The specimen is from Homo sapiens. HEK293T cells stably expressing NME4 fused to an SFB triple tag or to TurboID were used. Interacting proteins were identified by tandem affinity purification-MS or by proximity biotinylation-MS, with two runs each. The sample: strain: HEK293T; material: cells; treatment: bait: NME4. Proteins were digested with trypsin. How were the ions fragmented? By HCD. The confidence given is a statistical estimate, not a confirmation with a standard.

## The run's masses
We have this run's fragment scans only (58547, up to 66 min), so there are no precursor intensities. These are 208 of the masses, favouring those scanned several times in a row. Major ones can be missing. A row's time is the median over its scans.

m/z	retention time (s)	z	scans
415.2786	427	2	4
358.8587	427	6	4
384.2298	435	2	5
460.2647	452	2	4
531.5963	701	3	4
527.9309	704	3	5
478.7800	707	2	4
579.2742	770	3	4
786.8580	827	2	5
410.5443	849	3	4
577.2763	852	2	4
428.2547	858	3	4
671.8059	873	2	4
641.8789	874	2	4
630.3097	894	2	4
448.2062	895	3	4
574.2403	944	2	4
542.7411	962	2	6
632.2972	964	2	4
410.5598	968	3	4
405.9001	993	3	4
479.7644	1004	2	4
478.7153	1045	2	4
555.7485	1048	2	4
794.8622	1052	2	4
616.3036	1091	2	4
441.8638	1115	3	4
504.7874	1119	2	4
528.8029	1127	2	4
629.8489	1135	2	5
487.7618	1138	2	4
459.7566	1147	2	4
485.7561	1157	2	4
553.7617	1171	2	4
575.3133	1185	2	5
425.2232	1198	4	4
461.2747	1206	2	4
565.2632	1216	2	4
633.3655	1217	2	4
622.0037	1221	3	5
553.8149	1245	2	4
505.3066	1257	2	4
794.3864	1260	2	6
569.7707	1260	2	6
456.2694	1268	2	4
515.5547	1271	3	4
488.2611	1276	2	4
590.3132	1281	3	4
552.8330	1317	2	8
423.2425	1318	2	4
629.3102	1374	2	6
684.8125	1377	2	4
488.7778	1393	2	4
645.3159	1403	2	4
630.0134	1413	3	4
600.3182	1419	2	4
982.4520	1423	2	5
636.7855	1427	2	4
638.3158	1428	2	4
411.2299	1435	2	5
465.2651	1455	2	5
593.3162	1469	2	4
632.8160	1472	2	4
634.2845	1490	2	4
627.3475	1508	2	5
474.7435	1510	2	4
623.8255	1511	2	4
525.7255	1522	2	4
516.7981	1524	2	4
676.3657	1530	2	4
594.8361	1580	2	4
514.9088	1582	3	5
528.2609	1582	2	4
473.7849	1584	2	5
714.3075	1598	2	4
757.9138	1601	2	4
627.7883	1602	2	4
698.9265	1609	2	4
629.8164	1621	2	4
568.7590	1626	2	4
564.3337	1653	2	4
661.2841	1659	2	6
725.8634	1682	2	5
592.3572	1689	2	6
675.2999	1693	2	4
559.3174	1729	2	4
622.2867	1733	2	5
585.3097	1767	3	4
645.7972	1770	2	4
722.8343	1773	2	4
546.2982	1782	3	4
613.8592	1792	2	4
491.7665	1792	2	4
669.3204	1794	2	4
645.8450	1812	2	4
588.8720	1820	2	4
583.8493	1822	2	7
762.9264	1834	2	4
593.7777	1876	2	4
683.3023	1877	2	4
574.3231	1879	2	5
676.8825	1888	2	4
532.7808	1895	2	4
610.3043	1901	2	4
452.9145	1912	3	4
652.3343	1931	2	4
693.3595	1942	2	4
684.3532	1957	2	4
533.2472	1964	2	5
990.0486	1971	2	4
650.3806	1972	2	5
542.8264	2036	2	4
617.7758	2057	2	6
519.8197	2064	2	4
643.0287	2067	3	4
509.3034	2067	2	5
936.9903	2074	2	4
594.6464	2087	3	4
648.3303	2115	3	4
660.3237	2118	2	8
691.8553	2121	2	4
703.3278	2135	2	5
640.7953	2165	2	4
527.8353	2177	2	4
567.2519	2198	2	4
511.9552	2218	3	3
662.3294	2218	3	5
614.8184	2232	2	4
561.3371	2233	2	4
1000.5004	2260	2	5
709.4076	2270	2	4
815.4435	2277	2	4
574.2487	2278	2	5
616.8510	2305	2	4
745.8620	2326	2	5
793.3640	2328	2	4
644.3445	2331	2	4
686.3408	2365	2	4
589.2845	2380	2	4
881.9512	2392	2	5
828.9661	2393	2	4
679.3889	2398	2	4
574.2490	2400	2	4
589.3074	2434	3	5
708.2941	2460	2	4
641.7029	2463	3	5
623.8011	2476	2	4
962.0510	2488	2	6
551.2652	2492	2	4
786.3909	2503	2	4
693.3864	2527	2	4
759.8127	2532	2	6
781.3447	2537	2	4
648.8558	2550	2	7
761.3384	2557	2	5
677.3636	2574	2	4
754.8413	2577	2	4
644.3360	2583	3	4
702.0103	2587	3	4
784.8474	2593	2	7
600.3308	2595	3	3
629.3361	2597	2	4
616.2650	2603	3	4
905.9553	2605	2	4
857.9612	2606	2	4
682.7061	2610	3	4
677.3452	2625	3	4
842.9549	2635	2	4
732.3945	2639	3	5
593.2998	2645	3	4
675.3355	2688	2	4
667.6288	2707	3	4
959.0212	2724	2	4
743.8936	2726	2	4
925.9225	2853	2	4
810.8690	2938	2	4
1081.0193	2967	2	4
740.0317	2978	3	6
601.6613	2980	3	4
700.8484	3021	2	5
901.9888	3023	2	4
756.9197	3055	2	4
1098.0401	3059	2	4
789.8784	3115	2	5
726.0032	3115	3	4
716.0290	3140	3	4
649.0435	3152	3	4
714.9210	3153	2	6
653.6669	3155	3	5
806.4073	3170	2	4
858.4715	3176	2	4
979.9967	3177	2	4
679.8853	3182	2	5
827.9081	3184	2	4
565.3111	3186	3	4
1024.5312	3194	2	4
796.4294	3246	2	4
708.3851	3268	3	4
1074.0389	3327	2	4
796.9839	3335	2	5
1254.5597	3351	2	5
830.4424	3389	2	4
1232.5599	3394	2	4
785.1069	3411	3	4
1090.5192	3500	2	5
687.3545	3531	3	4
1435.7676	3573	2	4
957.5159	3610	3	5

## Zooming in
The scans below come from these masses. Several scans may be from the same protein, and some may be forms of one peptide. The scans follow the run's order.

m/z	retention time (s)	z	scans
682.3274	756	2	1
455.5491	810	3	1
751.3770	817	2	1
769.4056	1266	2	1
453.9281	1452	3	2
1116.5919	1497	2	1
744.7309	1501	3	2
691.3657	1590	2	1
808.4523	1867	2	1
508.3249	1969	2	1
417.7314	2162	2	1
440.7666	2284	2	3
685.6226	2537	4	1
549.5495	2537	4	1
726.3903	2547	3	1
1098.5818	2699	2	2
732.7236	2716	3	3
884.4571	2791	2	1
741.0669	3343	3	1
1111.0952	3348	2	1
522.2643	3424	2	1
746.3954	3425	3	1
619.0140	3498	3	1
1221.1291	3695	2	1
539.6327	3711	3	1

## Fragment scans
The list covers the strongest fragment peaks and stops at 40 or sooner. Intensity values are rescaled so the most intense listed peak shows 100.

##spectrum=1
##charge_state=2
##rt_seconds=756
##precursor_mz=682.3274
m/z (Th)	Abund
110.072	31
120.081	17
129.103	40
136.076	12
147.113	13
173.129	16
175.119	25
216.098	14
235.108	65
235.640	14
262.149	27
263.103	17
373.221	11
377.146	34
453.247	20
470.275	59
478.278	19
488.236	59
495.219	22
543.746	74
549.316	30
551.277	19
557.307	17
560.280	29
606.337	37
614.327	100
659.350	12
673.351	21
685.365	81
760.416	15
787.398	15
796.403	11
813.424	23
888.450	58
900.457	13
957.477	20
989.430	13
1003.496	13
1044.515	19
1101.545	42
Peak labels: 235.108 -> a2; 488.236 -> y4; 888.450 -> y8; 1101.545 -> y11; 129.103 -> y1-H2O; 377.146 -> b4; 673.351 -> y6; 551.277 -> y11^2; 1044.515 -> y10; 263.103 -> b2; 120.081 -> imm. F; 787.398 -> y7; 147.113 -> y1
Hits: {"DFGGVTNGKPEDK": "high"}
Protein: Complex I assembly factor ACAD9, mitochondrial (ACAD9, Q9H845)
Probably co-isolated: GLVHAAGPGQDSGSQAGSPPTR, 3+, precursor 683.00. Ions: 175.119 -> y1; 373.221 -> y3; 470.275 -> y4; 478.278 -> b5; 549.316 -> b6; 557.307 -> y5; 606.337 -> b7; 614.327 -> y6; 685.365 -> y7; 760.416 -> b9; 813.424 -> y8; 900.457 -> y9; 957.477 -> y10; 1003.496 -> b11

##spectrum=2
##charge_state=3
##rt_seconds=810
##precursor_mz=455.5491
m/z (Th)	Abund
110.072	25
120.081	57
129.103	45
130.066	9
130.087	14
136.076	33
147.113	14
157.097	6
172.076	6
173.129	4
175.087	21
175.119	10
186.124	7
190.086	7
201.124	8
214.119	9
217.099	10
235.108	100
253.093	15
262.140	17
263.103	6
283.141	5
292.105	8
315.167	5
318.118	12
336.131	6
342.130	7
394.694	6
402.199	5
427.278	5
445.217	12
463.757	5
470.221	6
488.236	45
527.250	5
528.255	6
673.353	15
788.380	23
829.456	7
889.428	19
Compared with scan 1, the neutral mass is about 0.99 Da heavier. Shared peaks include that scan's b2, y1, y4 and y6. Shifted by that mass: that scan's y7 to 788.380, y8 to 889.428.
Peak labels: 235.108 -> a2; 120.081 -> imm. F; 129.103 -> y1-H2O; 488.236 -> y4; 788.380 -> y7; 889.428 -> y8; 262.140 -> y2; 673.353 -> y6; 130.087 -> y1-NH3; 147.113 -> y1; 445.217 -> y8^2; 214.119 -> int(GGV); 201.124 -> int(VT); 186.124 -> int(GK); 342.130 -> int(PED); 470.221 -> y4-H2O; 157.097 -> int(GV); 394.694 -> y7^2; 263.103 -> b2; 315.167 -> int(GGVT); 402.199 -> int(TN[Deamidated]GK); 173.129 -> int(VT-CO)
Hits: {"DFGGVTN[Deamidated]GKPEDK": "high"}
Protein: Complex I assembly factor ACAD9, mitochondrial (ACAD9, Q9H845)

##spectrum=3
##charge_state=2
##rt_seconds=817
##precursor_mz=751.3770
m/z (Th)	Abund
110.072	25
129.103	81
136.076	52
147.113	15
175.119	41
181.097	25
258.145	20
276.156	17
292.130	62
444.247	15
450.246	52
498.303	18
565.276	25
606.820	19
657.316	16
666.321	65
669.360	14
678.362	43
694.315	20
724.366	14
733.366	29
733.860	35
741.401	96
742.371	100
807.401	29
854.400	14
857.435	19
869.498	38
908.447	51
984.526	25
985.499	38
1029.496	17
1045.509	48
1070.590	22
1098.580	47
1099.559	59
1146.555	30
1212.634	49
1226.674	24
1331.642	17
Peak labels: 742.371 -> precursor-H2O^2; 666.321 -> y11^2; 450.246 -> y3; 908.447 -> y7; 1045.509 -> y8; 175.119 -> y1; 1146.555 -> y9; 807.401 -> y6; 110.072 -> imm. H; 565.276 -> y4; 694.315 -> y5; 1331.642 -> y11; 657.316 -> y11-H2O^2
Hits: {"[Acetyl]-KGQTHTLEDFQR": "fairly high"}
Protein: 3-hydroxyacyl-CoA dehydrogenase type-2 (HSD17B10, Q99714)

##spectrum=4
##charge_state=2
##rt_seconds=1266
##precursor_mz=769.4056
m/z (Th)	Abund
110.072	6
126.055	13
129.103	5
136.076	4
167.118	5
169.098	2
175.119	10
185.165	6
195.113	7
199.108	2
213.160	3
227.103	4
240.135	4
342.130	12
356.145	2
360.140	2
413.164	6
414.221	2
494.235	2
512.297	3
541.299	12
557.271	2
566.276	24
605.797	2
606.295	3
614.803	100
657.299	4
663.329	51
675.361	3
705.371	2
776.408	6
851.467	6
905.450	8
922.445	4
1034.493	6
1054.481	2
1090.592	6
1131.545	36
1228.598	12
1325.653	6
Peak labels: 614.803 -> y10^2; 663.329 -> y11^2; 1131.545 -> y9; 566.276 -> y9^2; 1228.598 -> y10; 342.130 -> int(EET-H2O); 175.119 -> y1; 905.450 -> y7; 195.113 -> int(PP); 1034.493 -> y8; 1325.653 -> y11; 110.072 -> imm. H; 185.165 -> a2; 776.408 -> y6; 167.118 -> int(PP-CO); 136.076 -> imm. Y; 227.103 -> int(PE); 606.295 -> y10-NH3^2; 675.361 -> y5; 213.160 -> b2; 512.297 -> y4; 360.140 -> int(EET); 605.797 -> y10-H2O^2; 199.108 -> int(PE-CO); 557.271 -> y9-H2O^2; 356.145 -> int(PEE)
Hits: {"LVPPPEETYSLHR": "high"}
Protein: Atypical kinase COQ8A, mitochondrial (COQ8A, Q8NI60)

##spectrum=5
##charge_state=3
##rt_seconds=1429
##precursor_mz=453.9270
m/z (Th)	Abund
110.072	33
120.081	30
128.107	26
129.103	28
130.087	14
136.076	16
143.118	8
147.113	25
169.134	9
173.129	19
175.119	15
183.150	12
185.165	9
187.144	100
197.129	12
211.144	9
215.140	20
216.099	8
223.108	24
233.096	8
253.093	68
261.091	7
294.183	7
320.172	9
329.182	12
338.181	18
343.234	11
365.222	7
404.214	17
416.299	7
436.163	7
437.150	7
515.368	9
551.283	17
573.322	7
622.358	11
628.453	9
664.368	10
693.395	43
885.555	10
Peak labels: 187.144 -> a2; 215.140 -> b2; 175.119 -> y1; 197.129 -> b2-H2O; 885.555 -> y7; 628.453 -> y5; 515.368 -> y4; 416.299 -> y3; 573.322 -> y9^2
Hits: {"TIMEEQLVLKR": "high"}
Protein: Complex I assembly factor ACAD9, mitochondrial (ACAD9, Q9H845)

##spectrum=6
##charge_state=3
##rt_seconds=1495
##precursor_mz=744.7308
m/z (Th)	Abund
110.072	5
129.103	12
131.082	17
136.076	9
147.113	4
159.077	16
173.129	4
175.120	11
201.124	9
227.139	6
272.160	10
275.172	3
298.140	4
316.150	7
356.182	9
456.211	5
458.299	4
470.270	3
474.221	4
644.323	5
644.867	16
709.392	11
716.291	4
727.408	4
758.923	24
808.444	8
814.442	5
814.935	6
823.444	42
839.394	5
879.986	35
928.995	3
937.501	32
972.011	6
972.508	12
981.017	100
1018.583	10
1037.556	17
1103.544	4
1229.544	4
Peak labels: 981.017 -> y17^2; 823.444 -> y14^2; 879.986 -> y15^2; 937.501 -> y16^2; 758.923 -> y13^2; 131.082 -> a2; 1037.556 -> y18^2; 159.077 -> b2; 644.867 -> y11^2; 972.508 -> y17-NH3^2; 709.392 -> y12^2; 175.120 -> y1; 1018.583 -> y9; 272.160 -> b3; 201.124 -> int(IS); 808.444 -> y7; 316.150 -> int(ISD); 814.935 -> y14-NH3^2; 972.011 -> y17-H2O^2; 456.211 -> b5-H2O; 814.442 -> y14-H2O^2; 110.072 -> imm. H; 474.221 -> b5; 298.140 -> int(ISD-H2O); 173.129 -> int(IS-CO); 928.995 -> y16-NH3^2
Hits: {"SAISDIEVENRPLPGHTQLR": "high"}
Protein: Valine--tRNA ligase, mitochondrial (VARS2, Q5ST30)

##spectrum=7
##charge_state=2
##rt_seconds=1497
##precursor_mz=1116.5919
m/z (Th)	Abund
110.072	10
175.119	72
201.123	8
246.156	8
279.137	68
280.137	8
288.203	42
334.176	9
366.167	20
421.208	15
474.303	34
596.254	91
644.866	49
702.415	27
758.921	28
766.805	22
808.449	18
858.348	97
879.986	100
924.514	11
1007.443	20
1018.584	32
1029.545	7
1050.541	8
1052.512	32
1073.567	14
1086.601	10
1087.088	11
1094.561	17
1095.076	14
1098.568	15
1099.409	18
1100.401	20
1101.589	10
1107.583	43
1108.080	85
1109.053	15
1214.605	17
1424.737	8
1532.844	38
Same neutral mass as scan 6, in a different charge state and at about the same time. The peaks in common include that scan's y1, y7, y9, y11^2, y13^2 and y15^2.
Peak labels: 879.986 -> y15^2; 1108.080 -> precursor-NH3^2; 175.119 -> y1; 644.866 -> y11^2; 1107.583 -> precursor-H2O^2; 288.203 -> y2; 1018.584 -> y9; 758.921 -> y13^2; 808.449 -> y7; 1214.605 -> b11; 110.072 -> imm. H; 1424.737 -> b13; 201.123 -> int(IS); 1029.545 -> b19^2
Hits: {"SAISDIEVENRPLPGHTQLR": "fairly high"}
Protein: Valine--tRNA ligase, mitochondrial (VARS2, Q5ST30)

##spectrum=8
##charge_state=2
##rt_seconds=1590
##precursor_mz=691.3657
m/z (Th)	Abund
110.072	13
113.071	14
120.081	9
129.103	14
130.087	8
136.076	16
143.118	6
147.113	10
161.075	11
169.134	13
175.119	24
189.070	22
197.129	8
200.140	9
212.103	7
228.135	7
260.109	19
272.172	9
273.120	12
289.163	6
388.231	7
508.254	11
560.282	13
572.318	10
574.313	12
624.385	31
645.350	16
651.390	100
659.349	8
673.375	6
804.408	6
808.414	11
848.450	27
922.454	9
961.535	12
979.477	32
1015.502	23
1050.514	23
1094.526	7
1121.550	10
Peak labels: 175.119 -> y1; 1015.502 -> y10; 508.254 -> y10^2; 572.318 -> y6; 388.231 -> y4; 804.408 -> y8; 143.118 -> a2
Hits: {"AVPVPNMTPSGVGR": "fairly high"}
Protein: Pyridoxal-dependent decarboxylase domain-containing protein 1 (PDXDC1, Q6P996)
Probably co-isolated: GMAAAGNYAWVNR, 2+, precursor 690.83. Ions: 189.070 -> b2; 260.109 -> b3; 289.163 -> y2; 574.313 -> y4; 645.350 -> y5; 808.414 -> y6; 922.454 -> y7; 979.477 -> y8; 1050.514 -> y9; 1121.550 -> y10

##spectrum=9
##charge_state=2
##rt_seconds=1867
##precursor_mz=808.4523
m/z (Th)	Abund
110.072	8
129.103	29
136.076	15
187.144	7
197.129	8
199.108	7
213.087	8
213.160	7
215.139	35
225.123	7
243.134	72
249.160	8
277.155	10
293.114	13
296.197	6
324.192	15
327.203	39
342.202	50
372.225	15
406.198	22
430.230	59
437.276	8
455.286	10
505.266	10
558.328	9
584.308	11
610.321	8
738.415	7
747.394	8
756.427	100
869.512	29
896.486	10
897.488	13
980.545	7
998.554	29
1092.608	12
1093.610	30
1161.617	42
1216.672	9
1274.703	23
Peak labels: 756.427 -> y7; 243.134 -> b2; 430.230 -> y4; 342.202 -> b3; 1161.617 -> y10; 327.203 -> int(PTK); 215.139 -> a2; 129.103 -> y1-H2O; 998.554 -> y9; 869.512 -> y8; 1274.703 -> y11; 406.198 -> int(LYE); 136.076 -> imm. Y; 324.192 -> b3-H2O; 293.114 -> int(YE); 455.286 -> b4; 505.266 -> int(VLYE); 277.155 -> int(LY); 558.328 -> y5; 610.321 -> int(PTKPGE); 437.276 -> b4-H2O; 747.394 -> b6; 249.160 -> int(LY-CO); 738.415 -> y7-H2O; 225.123 -> b2-H2O; 980.545 -> y9-H2O; 213.160 -> int(LV); 199.108 -> int(PT)
Hits: {"ELVLYEIPTKPGEK": "high"}
Protein: Valine--tRNA ligase, mitochondrial (VARS2, Q5ST30)

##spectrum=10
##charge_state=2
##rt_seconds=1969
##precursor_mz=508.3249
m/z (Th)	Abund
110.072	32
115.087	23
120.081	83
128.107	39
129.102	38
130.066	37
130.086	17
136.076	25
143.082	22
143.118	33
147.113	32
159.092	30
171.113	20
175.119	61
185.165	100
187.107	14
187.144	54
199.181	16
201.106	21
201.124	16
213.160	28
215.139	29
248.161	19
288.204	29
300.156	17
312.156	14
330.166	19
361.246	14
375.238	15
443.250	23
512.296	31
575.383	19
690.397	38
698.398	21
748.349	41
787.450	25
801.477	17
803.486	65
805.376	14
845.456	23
Peak labels: 185.165 -> a2; 803.486 -> y7; 129.102 -> y1-H2O; 147.113 -> y1; 213.160 -> b2; 443.250 -> int(IIDT); 330.166 -> int(IDT); 575.383 -> y5; 248.161 -> y2; 130.086 -> y1-NH3; 361.246 -> y3; 312.156 -> int(IDT-H2O)
Hits: {"VIIDTLITK": "high"}
Protein: Transcription intermediary factor 1-alpha (TRIM24, O15164)

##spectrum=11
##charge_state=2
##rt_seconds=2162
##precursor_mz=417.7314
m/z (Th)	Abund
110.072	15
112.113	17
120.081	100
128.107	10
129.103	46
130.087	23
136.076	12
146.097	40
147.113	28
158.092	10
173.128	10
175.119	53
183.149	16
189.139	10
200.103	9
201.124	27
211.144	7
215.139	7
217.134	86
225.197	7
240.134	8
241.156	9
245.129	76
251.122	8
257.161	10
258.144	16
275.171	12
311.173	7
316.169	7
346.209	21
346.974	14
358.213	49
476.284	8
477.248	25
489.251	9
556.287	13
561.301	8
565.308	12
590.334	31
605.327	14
Peak labels: 120.081 -> imm. F; 217.134 -> a2; 245.129 -> b2; 358.213 -> b3; 129.103 -> y1-H2O; 146.097 -> a1; 590.334 -> y5; 147.113 -> y1; 477.248 -> y4; 130.087 -> y1-NH3; 346.209 -> y3; 258.144 -> y2-NH3; 275.171 -> y2; 257.161 -> y2-H2O; 489.251 -> b4; 200.103 -> int(AQ); 316.169 -> int(ALM)
Hits: {"[Delta:H(2)C(2)]-FALMAQK": "fairly high"}
Protein: Complex I assembly factor ACAD9, mitochondrial (ACAD9, Q9H845)

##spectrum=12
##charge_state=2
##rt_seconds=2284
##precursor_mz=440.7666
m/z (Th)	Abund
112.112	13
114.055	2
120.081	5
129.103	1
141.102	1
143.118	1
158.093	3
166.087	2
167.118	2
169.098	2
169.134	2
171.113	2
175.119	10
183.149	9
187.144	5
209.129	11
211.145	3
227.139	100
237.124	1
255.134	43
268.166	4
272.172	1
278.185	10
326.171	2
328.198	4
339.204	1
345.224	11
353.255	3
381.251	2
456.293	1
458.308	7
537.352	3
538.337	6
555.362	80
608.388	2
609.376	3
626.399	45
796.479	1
Peak labels: 227.139 -> a2; 555.362 -> y5; 626.399 -> y6; 255.134 -> b2; 345.224 -> y3; 278.185 -> y5^2; 175.119 -> y1; 183.149 -> int(PI-CO); 458.308 -> y4; 538.337 -> y5-NH3; 268.166 -> int(PIG); 328.198 -> y3-NH3; 609.376 -> y6-NH3; 211.145 -> int(PI); 158.093 -> y1-NH3; 326.171 -> b3; 114.055 -> a1; 381.251 -> int(PIGI); 171.113 -> int(IG); 169.098 -> int(AP); 143.118 -> int(IG-CO); 237.124 -> b2-H2O; 141.102 -> int(AP-CO); 339.204 -> int(APIG)
Hits: {"[Delta:H(2)C(2)]-DLAPIGIR": "medium"}
Protein: 3-hydroxyacyl-CoA dehydrogenase type-2 (HSD17B10, Q99714), if the peptide is right

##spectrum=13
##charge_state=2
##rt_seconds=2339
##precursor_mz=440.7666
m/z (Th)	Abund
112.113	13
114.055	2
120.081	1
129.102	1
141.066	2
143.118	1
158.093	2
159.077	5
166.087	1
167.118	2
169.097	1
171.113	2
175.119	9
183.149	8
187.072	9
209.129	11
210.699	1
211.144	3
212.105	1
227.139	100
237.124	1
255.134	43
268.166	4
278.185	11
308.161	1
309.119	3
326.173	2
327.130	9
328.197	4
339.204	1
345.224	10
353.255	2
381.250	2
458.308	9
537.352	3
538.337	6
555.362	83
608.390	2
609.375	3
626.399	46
Peak labels: 227.139 -> a2; 555.362 -> y5; 626.399 -> y6; 255.134 -> b2; 278.185 -> y5^2; 345.224 -> y3; 175.119 -> y1; 458.308 -> y4; 183.149 -> int(PI-CO); 538.337 -> y5-NH3; 328.197 -> y3-NH3; 268.166 -> int(PIG); 211.144 -> int(PI); 609.375 -> y6-NH3; 158.093 -> y1-NH3; 114.055 -> a1; 326.173 -> b3; 381.250 -> int(PIGI); 171.113 -> int(IG); 143.118 -> int(IG-CO); 169.097 -> int(AP); 339.204 -> int(APIG); 237.124 -> b2-H2O; 308.161 -> b3-H2O
Hits: {"[Delta:H(2)C(2)]-DLAPIGIR": "medium"}
Protein: 3-hydroxyacyl-CoA dehydrogenase type-2 (HSD17B10, Q99714), if the peptide is right

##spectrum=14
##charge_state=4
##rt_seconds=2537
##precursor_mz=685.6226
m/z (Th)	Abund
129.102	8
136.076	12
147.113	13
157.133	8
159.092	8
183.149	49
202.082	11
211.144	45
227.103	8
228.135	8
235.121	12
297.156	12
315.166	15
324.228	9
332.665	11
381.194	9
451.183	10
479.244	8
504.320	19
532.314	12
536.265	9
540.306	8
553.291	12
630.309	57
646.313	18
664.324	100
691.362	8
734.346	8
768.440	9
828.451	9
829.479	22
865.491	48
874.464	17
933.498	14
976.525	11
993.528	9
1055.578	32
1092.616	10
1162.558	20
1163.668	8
Peak labels: 664.324 -> b6; 183.149 -> int(PL-CO); 865.491 -> y9; 211.144 -> int(PL); 646.313 -> b6-H2O; 874.464 -> b8; 315.166 -> int(VGTG); 933.498 -> y18^2; 147.113 -> y1; 532.314 -> y6; 136.076 -> imm. Y; 235.121 -> b2; 976.525 -> y10-NH3; 332.665 -> b6^2; 1092.616 -> y11; 451.183 -> int(TDYA); 381.194 -> b7^2; 993.528 -> y10; 768.440 -> y8; 324.228 -> int(LPL); 828.451 -> y16^2; 536.265 -> b5; 1163.668 -> y12; 540.306 -> int(PLITD); 228.135 -> int(VQ); 479.244 -> b4; 129.102 -> y1-H2O
Hits: {"HPLMGQPLPLITDYAVQPHVGTGAVK": "high"}
Protein: Valine--tRNA ligase, mitochondrial (VARS2, Q5ST30)

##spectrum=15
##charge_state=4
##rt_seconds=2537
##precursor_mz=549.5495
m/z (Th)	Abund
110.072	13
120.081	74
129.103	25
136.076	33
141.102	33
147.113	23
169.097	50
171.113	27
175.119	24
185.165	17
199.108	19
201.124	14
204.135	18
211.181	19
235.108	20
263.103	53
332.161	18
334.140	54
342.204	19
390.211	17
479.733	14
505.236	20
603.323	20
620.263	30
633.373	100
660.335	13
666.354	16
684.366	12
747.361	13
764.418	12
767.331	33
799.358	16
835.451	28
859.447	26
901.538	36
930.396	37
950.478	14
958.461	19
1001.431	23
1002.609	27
Peak labels: 835.451 -> y17^2; 129.103 -> y1-H2O; 147.113 -> y1; 958.461 -> y10; 185.165 -> a2; 666.354 -> b8-H2O; 201.124 -> y2-NH3; 479.733 -> y10^2; 747.361 -> y8; 660.335 -> y7; 684.366 -> b8
Hits: {"LVGQGASAVLLDLPNSGGEAQAK": "fairly high"}
Protein: 3-hydroxyacyl-CoA dehydrogenase type-2 (HSD17B10, Q99714)
Probably co-isolated: FDAMPFTLR, 2+, precursor 549.28. Ions: 175.119 -> y1; 263.103 -> b2; 334.140 -> b3; 633.373 -> y5; 764.418 -> y6; 950.478 -> y8

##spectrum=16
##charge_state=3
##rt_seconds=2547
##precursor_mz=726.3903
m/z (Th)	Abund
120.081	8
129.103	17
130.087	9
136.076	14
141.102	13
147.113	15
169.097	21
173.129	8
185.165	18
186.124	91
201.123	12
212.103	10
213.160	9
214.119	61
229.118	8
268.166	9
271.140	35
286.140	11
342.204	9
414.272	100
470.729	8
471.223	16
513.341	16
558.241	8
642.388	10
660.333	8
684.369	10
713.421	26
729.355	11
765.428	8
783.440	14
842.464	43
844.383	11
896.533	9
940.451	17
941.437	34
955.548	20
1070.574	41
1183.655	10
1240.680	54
Peak labels: 185.165 -> a2; 129.103 -> y1-H2O; 940.451 -> y10; 147.113 -> y1; 783.440 -> b9; 201.123 -> y2-NH3; 729.355 -> y8; 684.369 -> b8; 130.087 -> y1-NH3; 213.160 -> b2; 660.333 -> y7; 470.729 -> y10^2; 765.428 -> b9-H2O
Hits: {"LVGQGASAVLLDLPNS[Dehydrated]GGEAQAK": "very low"}
Protein: 3-hydroxyacyl-CoA dehydrogenase type-2 (HSD17B10, Q99714), if the peptide is right

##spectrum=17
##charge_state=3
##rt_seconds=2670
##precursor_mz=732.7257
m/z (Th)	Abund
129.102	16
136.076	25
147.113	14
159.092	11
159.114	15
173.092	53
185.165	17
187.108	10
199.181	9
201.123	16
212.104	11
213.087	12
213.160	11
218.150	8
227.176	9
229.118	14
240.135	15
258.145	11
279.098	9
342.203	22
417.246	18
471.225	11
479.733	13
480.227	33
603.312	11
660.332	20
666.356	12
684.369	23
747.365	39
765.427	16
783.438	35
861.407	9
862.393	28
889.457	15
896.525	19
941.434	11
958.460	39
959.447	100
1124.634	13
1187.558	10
Compared with scan 15, the neutral mass is about 0.99 Da heavier. Recurring here: that scan's b8, y1, y7 and y8. Moved by the same mass, divided by the ion's charge: scan 15's y10 to 959.447, y10^2 to 480.227.
Peak labels: 959.447 -> y10; 747.365 -> y8; 783.438 -> b9; 480.227 -> y10^2; 862.393 -> y9; 684.369 -> b8; 342.203 -> int(LLD); 660.332 -> y7; 896.525 -> b10; 417.246 -> y4; 185.165 -> a2; 201.123 -> y2-NH3; 129.102 -> y1-H2O; 765.427 -> b9-H2O; 240.135 -> int(SAV-H2O); 147.113 -> y1; 229.118 -> int(LD); 1124.634 -> b12; 213.087 -> int(PN[Deamidated]); 666.356 -> b8-H2O; 213.160 -> b2; 258.145 -> int(SAV); 941.434 -> y10-H2O; 471.225 -> y10-H2O^2; 603.312 -> y6; 1187.558 -> y12; 227.176 -> int(LL); 199.181 -> int(LL-CO); 218.150 -> y2
Hits: {"LVGQGASAVLLDLPN[Deamidated]SGGEAQAK": "fairly high"}
Protein: 3-hydroxyacyl-CoA dehydrogenase type-2 (HSD17B10, Q99714)

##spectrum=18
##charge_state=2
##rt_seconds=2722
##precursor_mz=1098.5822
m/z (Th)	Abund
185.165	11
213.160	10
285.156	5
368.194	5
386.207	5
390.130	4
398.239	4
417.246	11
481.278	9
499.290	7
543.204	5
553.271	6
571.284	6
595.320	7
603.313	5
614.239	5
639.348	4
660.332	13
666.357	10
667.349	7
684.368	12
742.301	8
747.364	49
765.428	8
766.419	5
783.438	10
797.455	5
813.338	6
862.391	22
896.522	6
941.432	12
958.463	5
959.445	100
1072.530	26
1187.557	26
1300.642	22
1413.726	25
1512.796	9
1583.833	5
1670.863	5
Same neutral mass as scan 17, in a different charge state. The peaks in common include scan 17's b10, y4, y6, y7, y8, y9, y10 and y12.
Peak labels: 959.445 -> y10; 747.364 -> y8; 1187.557 -> y12; 1072.530 -> y11; 1413.726 -> y14; 862.391 -> y9; 1300.642 -> y13; 660.332 -> y7; 684.368 -> b8; 941.432 -> y10-H2O; 185.165 -> a2; 417.246 -> y4; 213.160 -> b2; 783.438 -> b9; 666.357 -> b8-H2O; 1512.796 -> y15; 765.428 -> b9-H2O; 595.320 -> b7-H2O; 667.349 -> b8-NH3; 896.522 -> b10; 543.204 -> int(PN[Deamidated]SGGE); 1670.863 -> y17; 766.419 -> b9-NH3; 603.313 -> y6; 1583.833 -> y16; 285.156 -> int(VGQ); 398.239 -> b4
Hits: {"LVGQGASAVLLDLPN[Deamidated]SGGEAQAK": "high"}
Protein: 3-hydroxyacyl-CoA dehydrogenase type-2 (HSD17B10, Q99714)

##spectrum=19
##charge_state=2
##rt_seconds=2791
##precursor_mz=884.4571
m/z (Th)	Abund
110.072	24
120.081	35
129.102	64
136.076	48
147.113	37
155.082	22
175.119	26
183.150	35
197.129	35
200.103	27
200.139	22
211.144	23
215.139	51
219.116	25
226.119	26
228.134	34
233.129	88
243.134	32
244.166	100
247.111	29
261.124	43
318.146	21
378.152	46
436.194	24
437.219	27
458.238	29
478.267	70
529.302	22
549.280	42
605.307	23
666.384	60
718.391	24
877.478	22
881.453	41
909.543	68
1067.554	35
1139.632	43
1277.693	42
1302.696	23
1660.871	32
Peak labels: 478.267 -> y4; 129.102 -> y1-H2O; 378.152 -> b3; 147.113 -> y1; 120.081 -> imm. F; 247.111 -> b2; 219.116 -> a2; 877.478 -> y8
Hits: {"M[Oxidation]VMLGTQ[Deamidated]LTGQLPFSK": "low"}
Protein: Valine--tRNA ligase, mitochondrial (VARS2, Q5ST30), if the peptide is right

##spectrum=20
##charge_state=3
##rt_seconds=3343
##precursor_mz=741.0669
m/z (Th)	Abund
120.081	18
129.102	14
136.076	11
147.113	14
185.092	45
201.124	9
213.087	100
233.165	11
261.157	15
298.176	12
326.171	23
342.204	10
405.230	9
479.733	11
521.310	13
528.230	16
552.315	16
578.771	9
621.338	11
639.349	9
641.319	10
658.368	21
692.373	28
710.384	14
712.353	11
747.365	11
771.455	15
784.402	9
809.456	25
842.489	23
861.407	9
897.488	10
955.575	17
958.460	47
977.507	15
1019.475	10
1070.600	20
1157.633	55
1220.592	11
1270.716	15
Peak labels: 958.460 -> y10; 692.373 -> b8-H2O; 809.456 -> b9; 326.171 -> int(DLP); 552.315 -> b6; 710.384 -> b8; 147.113 -> y1; 129.102 -> y1-H2O; 479.733 -> y10^2; 621.338 -> b7-H2O; 747.365 -> y8; 342.204 -> int(LLD); 861.407 -> y9; 639.349 -> b7; 201.124 -> y2-NH3
Hits: {"[Delta:H(2)C(2)]-LVGQGASAVLLDLPNSGGEAQAK": "very low"}
Protein: 3-hydroxyacyl-CoA dehydrogenase type-2 (HSD17B10, Q99714), if the peptide is right

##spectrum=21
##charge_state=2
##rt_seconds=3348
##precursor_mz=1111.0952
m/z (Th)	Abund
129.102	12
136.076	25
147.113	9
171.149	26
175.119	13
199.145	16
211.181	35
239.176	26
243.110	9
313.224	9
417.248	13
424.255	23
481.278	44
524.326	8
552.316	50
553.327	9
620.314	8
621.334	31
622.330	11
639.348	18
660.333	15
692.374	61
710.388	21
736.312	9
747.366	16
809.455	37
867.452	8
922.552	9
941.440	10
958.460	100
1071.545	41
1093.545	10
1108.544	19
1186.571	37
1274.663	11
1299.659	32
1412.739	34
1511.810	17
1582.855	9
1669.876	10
Against scan 15, the neutral mass is about 26.01 Da heavier. The peaks in common include scan 15's y1, y7, y8 and y10. Moved by the same mass: that scan's b8 to 710.388.
Peak labels: 958.460 -> y10; 692.374 -> b8-H2O; 552.316 -> b6; 481.278 -> b5; 1071.545 -> y11; 1186.571 -> y12; 809.455 -> b9; 211.181 -> a2; 1412.739 -> y14; 1299.659 -> y13; 621.334 -> b7-H2O; 239.176 -> b2; 424.255 -> b4; 710.388 -> b8; 639.348 -> b7; 1511.810 -> y15; 747.366 -> y8; 660.333 -> y7; 417.248 -> y4; 129.102 -> y1-H2O; 1669.876 -> y17; 941.440 -> y10-NH3; 147.113 -> y1; 1582.855 -> y16; 243.110 -> int(GQG)
Hits: {"[Delta:H(2)C(2)]-LVGQGASAVLLDLPNSGGEAQAK": "fairly high"}
Protein: 3-hydroxyacyl-CoA dehydrogenase type-2 (HSD17B10, Q99714)

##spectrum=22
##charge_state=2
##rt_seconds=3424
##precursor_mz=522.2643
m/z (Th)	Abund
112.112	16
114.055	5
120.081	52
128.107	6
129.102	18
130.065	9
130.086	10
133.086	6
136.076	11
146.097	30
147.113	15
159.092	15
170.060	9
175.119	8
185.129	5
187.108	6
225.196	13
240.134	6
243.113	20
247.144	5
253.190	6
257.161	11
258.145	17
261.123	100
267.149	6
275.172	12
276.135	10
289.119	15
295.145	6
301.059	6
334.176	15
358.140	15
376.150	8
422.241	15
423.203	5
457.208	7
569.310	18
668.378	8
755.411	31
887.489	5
Peak labels: 261.123 -> a2; 120.081 -> imm. F; 755.411 -> y6; 569.310 -> y4; 129.102 -> y1-H2O; 258.145 -> y2-NH3; 358.140 -> b3-H2O; 147.113 -> y1; 289.119 -> b2; 334.176 -> int(FSV); 422.241 -> y3; 275.172 -> y2; 257.161 -> y2-H2O; 130.086 -> y1-NH3; 276.135 -> int(FQ); 376.150 -> b3; 668.378 -> y5; 457.208 -> b4-H2O; 295.145 -> int(FF); 267.149 -> int(FF-CO); 187.108 -> int(SV); 423.203 -> int(FFQ); 114.055 -> a1; 247.144 -> int(VF)
Hits: {"[Delta:H(2)C(2)]-DFSVFFQK": "fairly high"}
Protein: Mitochondrial proton/calcium exchanger protein (LETM1, O95202)

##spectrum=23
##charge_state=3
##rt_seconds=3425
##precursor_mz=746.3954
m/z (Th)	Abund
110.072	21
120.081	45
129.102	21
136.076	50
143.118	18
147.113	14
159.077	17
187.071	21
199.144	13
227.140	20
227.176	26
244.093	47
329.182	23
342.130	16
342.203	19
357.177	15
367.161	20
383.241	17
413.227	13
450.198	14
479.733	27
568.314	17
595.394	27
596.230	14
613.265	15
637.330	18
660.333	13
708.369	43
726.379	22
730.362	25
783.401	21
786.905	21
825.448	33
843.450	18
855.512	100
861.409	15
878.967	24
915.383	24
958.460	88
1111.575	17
Peak labels: 958.460 -> y10; 244.093 -> int(GGE); 708.369 -> b8-H2O; 825.448 -> b9; 479.733 -> y10^2; 227.176 -> a2; 329.182 -> y3-NH3; 726.379 -> b8; 129.102 -> y1-H2O; 342.203 -> int(LLD); 637.330 -> b7-H2O; 568.314 -> b6; 861.409 -> y9; 147.113 -> y1; 660.333 -> y7
Hits: {"[Acetyl]-LVGQGASAVLLDLPNSGGEAQAK": "very low"}
Protein: 3-hydroxyacyl-CoA dehydrogenase type-2 (HSD17B10, Q99714), if the peptide is right

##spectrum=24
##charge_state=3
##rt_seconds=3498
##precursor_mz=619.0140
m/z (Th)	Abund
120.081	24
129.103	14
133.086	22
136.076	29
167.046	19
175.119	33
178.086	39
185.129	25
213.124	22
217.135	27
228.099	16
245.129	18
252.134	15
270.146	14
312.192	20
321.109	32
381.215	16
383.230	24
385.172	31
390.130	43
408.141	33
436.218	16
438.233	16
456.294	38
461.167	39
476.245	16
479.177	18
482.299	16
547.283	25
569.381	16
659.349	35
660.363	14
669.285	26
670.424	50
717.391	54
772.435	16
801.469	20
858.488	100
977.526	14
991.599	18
Peak labels: 717.391 -> y7; 175.119 -> y1; 547.283 -> y5; 185.129 -> a2; 383.230 -> b4; 213.124 -> b2; 312.192 -> b3; 772.435 -> y17^2; 476.245 -> y4; 482.299 -> b5; 660.363 -> y6
Hits: {"[Acetyl]-GLVAVITGGASGLGLATAER": "very low"}
Protein: 3-hydroxyacyl-CoA dehydrogenase type-2 (HSD17B10, Q99714), if the peptide is right

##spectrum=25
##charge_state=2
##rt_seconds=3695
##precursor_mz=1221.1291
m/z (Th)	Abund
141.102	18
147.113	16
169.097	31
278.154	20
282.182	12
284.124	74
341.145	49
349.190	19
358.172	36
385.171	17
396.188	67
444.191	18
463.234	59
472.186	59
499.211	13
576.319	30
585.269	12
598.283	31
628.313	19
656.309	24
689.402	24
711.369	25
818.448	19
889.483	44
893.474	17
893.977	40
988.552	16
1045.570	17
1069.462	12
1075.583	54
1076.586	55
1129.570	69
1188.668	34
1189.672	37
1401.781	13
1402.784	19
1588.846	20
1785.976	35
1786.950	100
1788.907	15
Peak labels: 284.124 -> int(PAN[Deamidated]); 472.186 -> int(PAN[Deamidated]GM); 463.234 -> y4; 1076.586 -> y10 13C; 1075.583 -> y10; 341.145 -> int(PAN[Deamidated]G); 889.483 -> y8; 1189.672 -> y11 13C; 1188.668 -> y11; 598.283 -> int(PTGENV); 576.319 -> y5; 656.309 -> b7; 689.402 -> y6; 278.154 -> y2; 628.313 -> a7; 1402.784 -> y13 13C; 818.448 -> y7; 349.190 -> y3; 385.171 -> int(PTGE); 893.474 -> y17^2; 988.552 -> y9; 147.113 -> y1; 1401.781 -> y13; 282.182 -> b3
Hits: {"LAPAN[Deamidated]GMPTGENVISVAELINAMK": "medium", "LAPANGMPTGEN[Deamidated]VISVAELINAMK": "very low"}
Protein: Mitochondrial proton/calcium exchanger protein (LETM1, O95202)

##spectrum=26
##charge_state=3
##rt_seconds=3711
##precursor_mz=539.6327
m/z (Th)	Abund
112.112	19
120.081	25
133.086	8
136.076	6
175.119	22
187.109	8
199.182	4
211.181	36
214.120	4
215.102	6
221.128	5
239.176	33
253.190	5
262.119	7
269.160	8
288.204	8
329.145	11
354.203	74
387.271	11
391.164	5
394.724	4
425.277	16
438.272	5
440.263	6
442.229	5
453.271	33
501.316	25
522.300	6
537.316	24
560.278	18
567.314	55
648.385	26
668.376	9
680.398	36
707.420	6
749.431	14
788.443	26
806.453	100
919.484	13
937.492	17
Peak labels: 806.453 -> y7; 354.203 -> b3; 567.314 -> b5; 211.181 -> a2; 680.398 -> b6; 453.271 -> b4; 239.176 -> b2; 648.385 -> y5; 788.443 -> y7-H2O; 501.316 -> y4; 120.081 -> imm. F; 175.119 -> y1; 937.492 -> y8; 425.277 -> a4; 749.431 -> y6; 919.484 -> y8-H2O; 329.145 -> int(DVN); 387.271 -> y3; 288.204 -> y2; 187.109 -> int(DV-CO); 262.119 -> int(FN); 215.102 -> int(DV); 442.229 -> int(LDVN); 394.724 -> y7-H2O^2; 214.120 -> int(VN)
Hits: {"[Delta:H(2)C(2)]-VLDVNLMGTFNVIR": "fairly high"}
Protein: 3-hydroxyacyl-CoA dehydrogenase type-2 (HSD17B10, Q99714)

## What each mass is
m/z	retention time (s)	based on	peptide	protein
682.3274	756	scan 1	DFGGVTNGKPEDK	ACAD9
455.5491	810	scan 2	DFGGVTN[Deamidated]GKPEDK	ACAD9
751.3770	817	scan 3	[Acetyl]-KGQTHTLEDFQR	HSD17B10
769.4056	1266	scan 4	LVPPPEETYSLHR	COQ8A
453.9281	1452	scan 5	TIMEEQLVLKR	ACAD9
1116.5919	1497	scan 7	SAISDIEVENRPLPGHTQLR	VARS2
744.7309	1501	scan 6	SAISDIEVENRPLPGHTQLR	VARS2
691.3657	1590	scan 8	AVPVPNMTPSGVGR	PDXDC1
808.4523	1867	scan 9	ELVLYEIPTKPGEK	VARS2
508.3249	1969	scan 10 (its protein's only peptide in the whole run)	VIIDTLITK	TRIM24 (rests on one peptide)
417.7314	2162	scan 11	[Delta:H(2)C(2)]-FALMAQK	ACAD9
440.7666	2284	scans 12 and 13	[Delta:H(2)C(2)]-DLAPIGIR (uncertain)	HSD17B10, if the peptide is right
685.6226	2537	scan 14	HPLMGQPLPLITDYAVQPHVGTGAVK	VARS2
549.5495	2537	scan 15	LVGQGASAVLLDLPNSGGEAQAK	HSD17B10
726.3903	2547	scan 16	LVGQGASAVLLDLPNS[Dehydrated]GGEAQAK (only a guess)	HSD17B10, if the peptide is right
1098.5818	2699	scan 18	LVGQGASAVLLDLPN[Deamidated]SGGEAQAK	HSD17B10
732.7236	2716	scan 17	LVGQGASAVLLDLPN[Deamidated]SGGEAQAK	HSD17B10
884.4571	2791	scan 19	M[Oxidation]VMLGTQ[Deamidated]LTGQLPFSK (uncertain)	VARS2, if the peptide is right
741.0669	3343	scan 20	[Delta:H(2)C(2)]-LVGQGASAVLLDLPNSGGEAQAK (only a guess)	HSD17B10, if the peptide is right
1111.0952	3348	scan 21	[Delta:H(2)C(2)]-LVGQGASAVLLDLPNSGGEAQAK	HSD17B10
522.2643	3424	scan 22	[Delta:H(2)C(2)]-DFSVFFQK	LETM1
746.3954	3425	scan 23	[Acetyl]-LVGQGASAVLLDLPNSGGEAQAK (only a guess)	HSD17B10, if the peptide is right
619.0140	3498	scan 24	[Acetyl]-GLVAVITGGASGLGLATAER (only a guess)	HSD17B10, if the peptide is right
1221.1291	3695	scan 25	LAPAN[Deamidated]GMPTGENVISVAELINAMK (site uncertain)	LETM1
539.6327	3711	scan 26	[Delta:H(2)C(2)]-VLDVNLMGTFNVIR	HSD17B10

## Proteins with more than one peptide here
- Scans 1, 2, 5 and 11: 3 peptides of Complex I assembly factor ACAD9, mitochondrial (ACAD9, Q9H845). These scans cover residues 250-262, 346-352 and 522-532 of its 621 residues.
- Scans 3, 15, 17, 18, 21 and 26: 3 peptides of 3-hydroxyacyl-CoA dehydrogenase type-2 (HSD17B10, Q99714). These scans cover residues 30-52 and 105-130 of its 261 residues. Scans 12, 13, 16, 20, 23 and 24 may belong here too.
- Scans 6, 7, 9 and 14: 3 peptides of Valine--tRNA ligase, mitochondrial (VARS2, Q5ST30). These scans cover residues 80-93, 285-304 and 367-392 of its 1063 residues. Scan 19 may belong here too.
- Scans 22 and 25: 2 peptides of Mitochondrial proton/calcium exchanger protein (LETM1, O95202). These scans cover residues 285-292 and 635-658 of its 739 residues.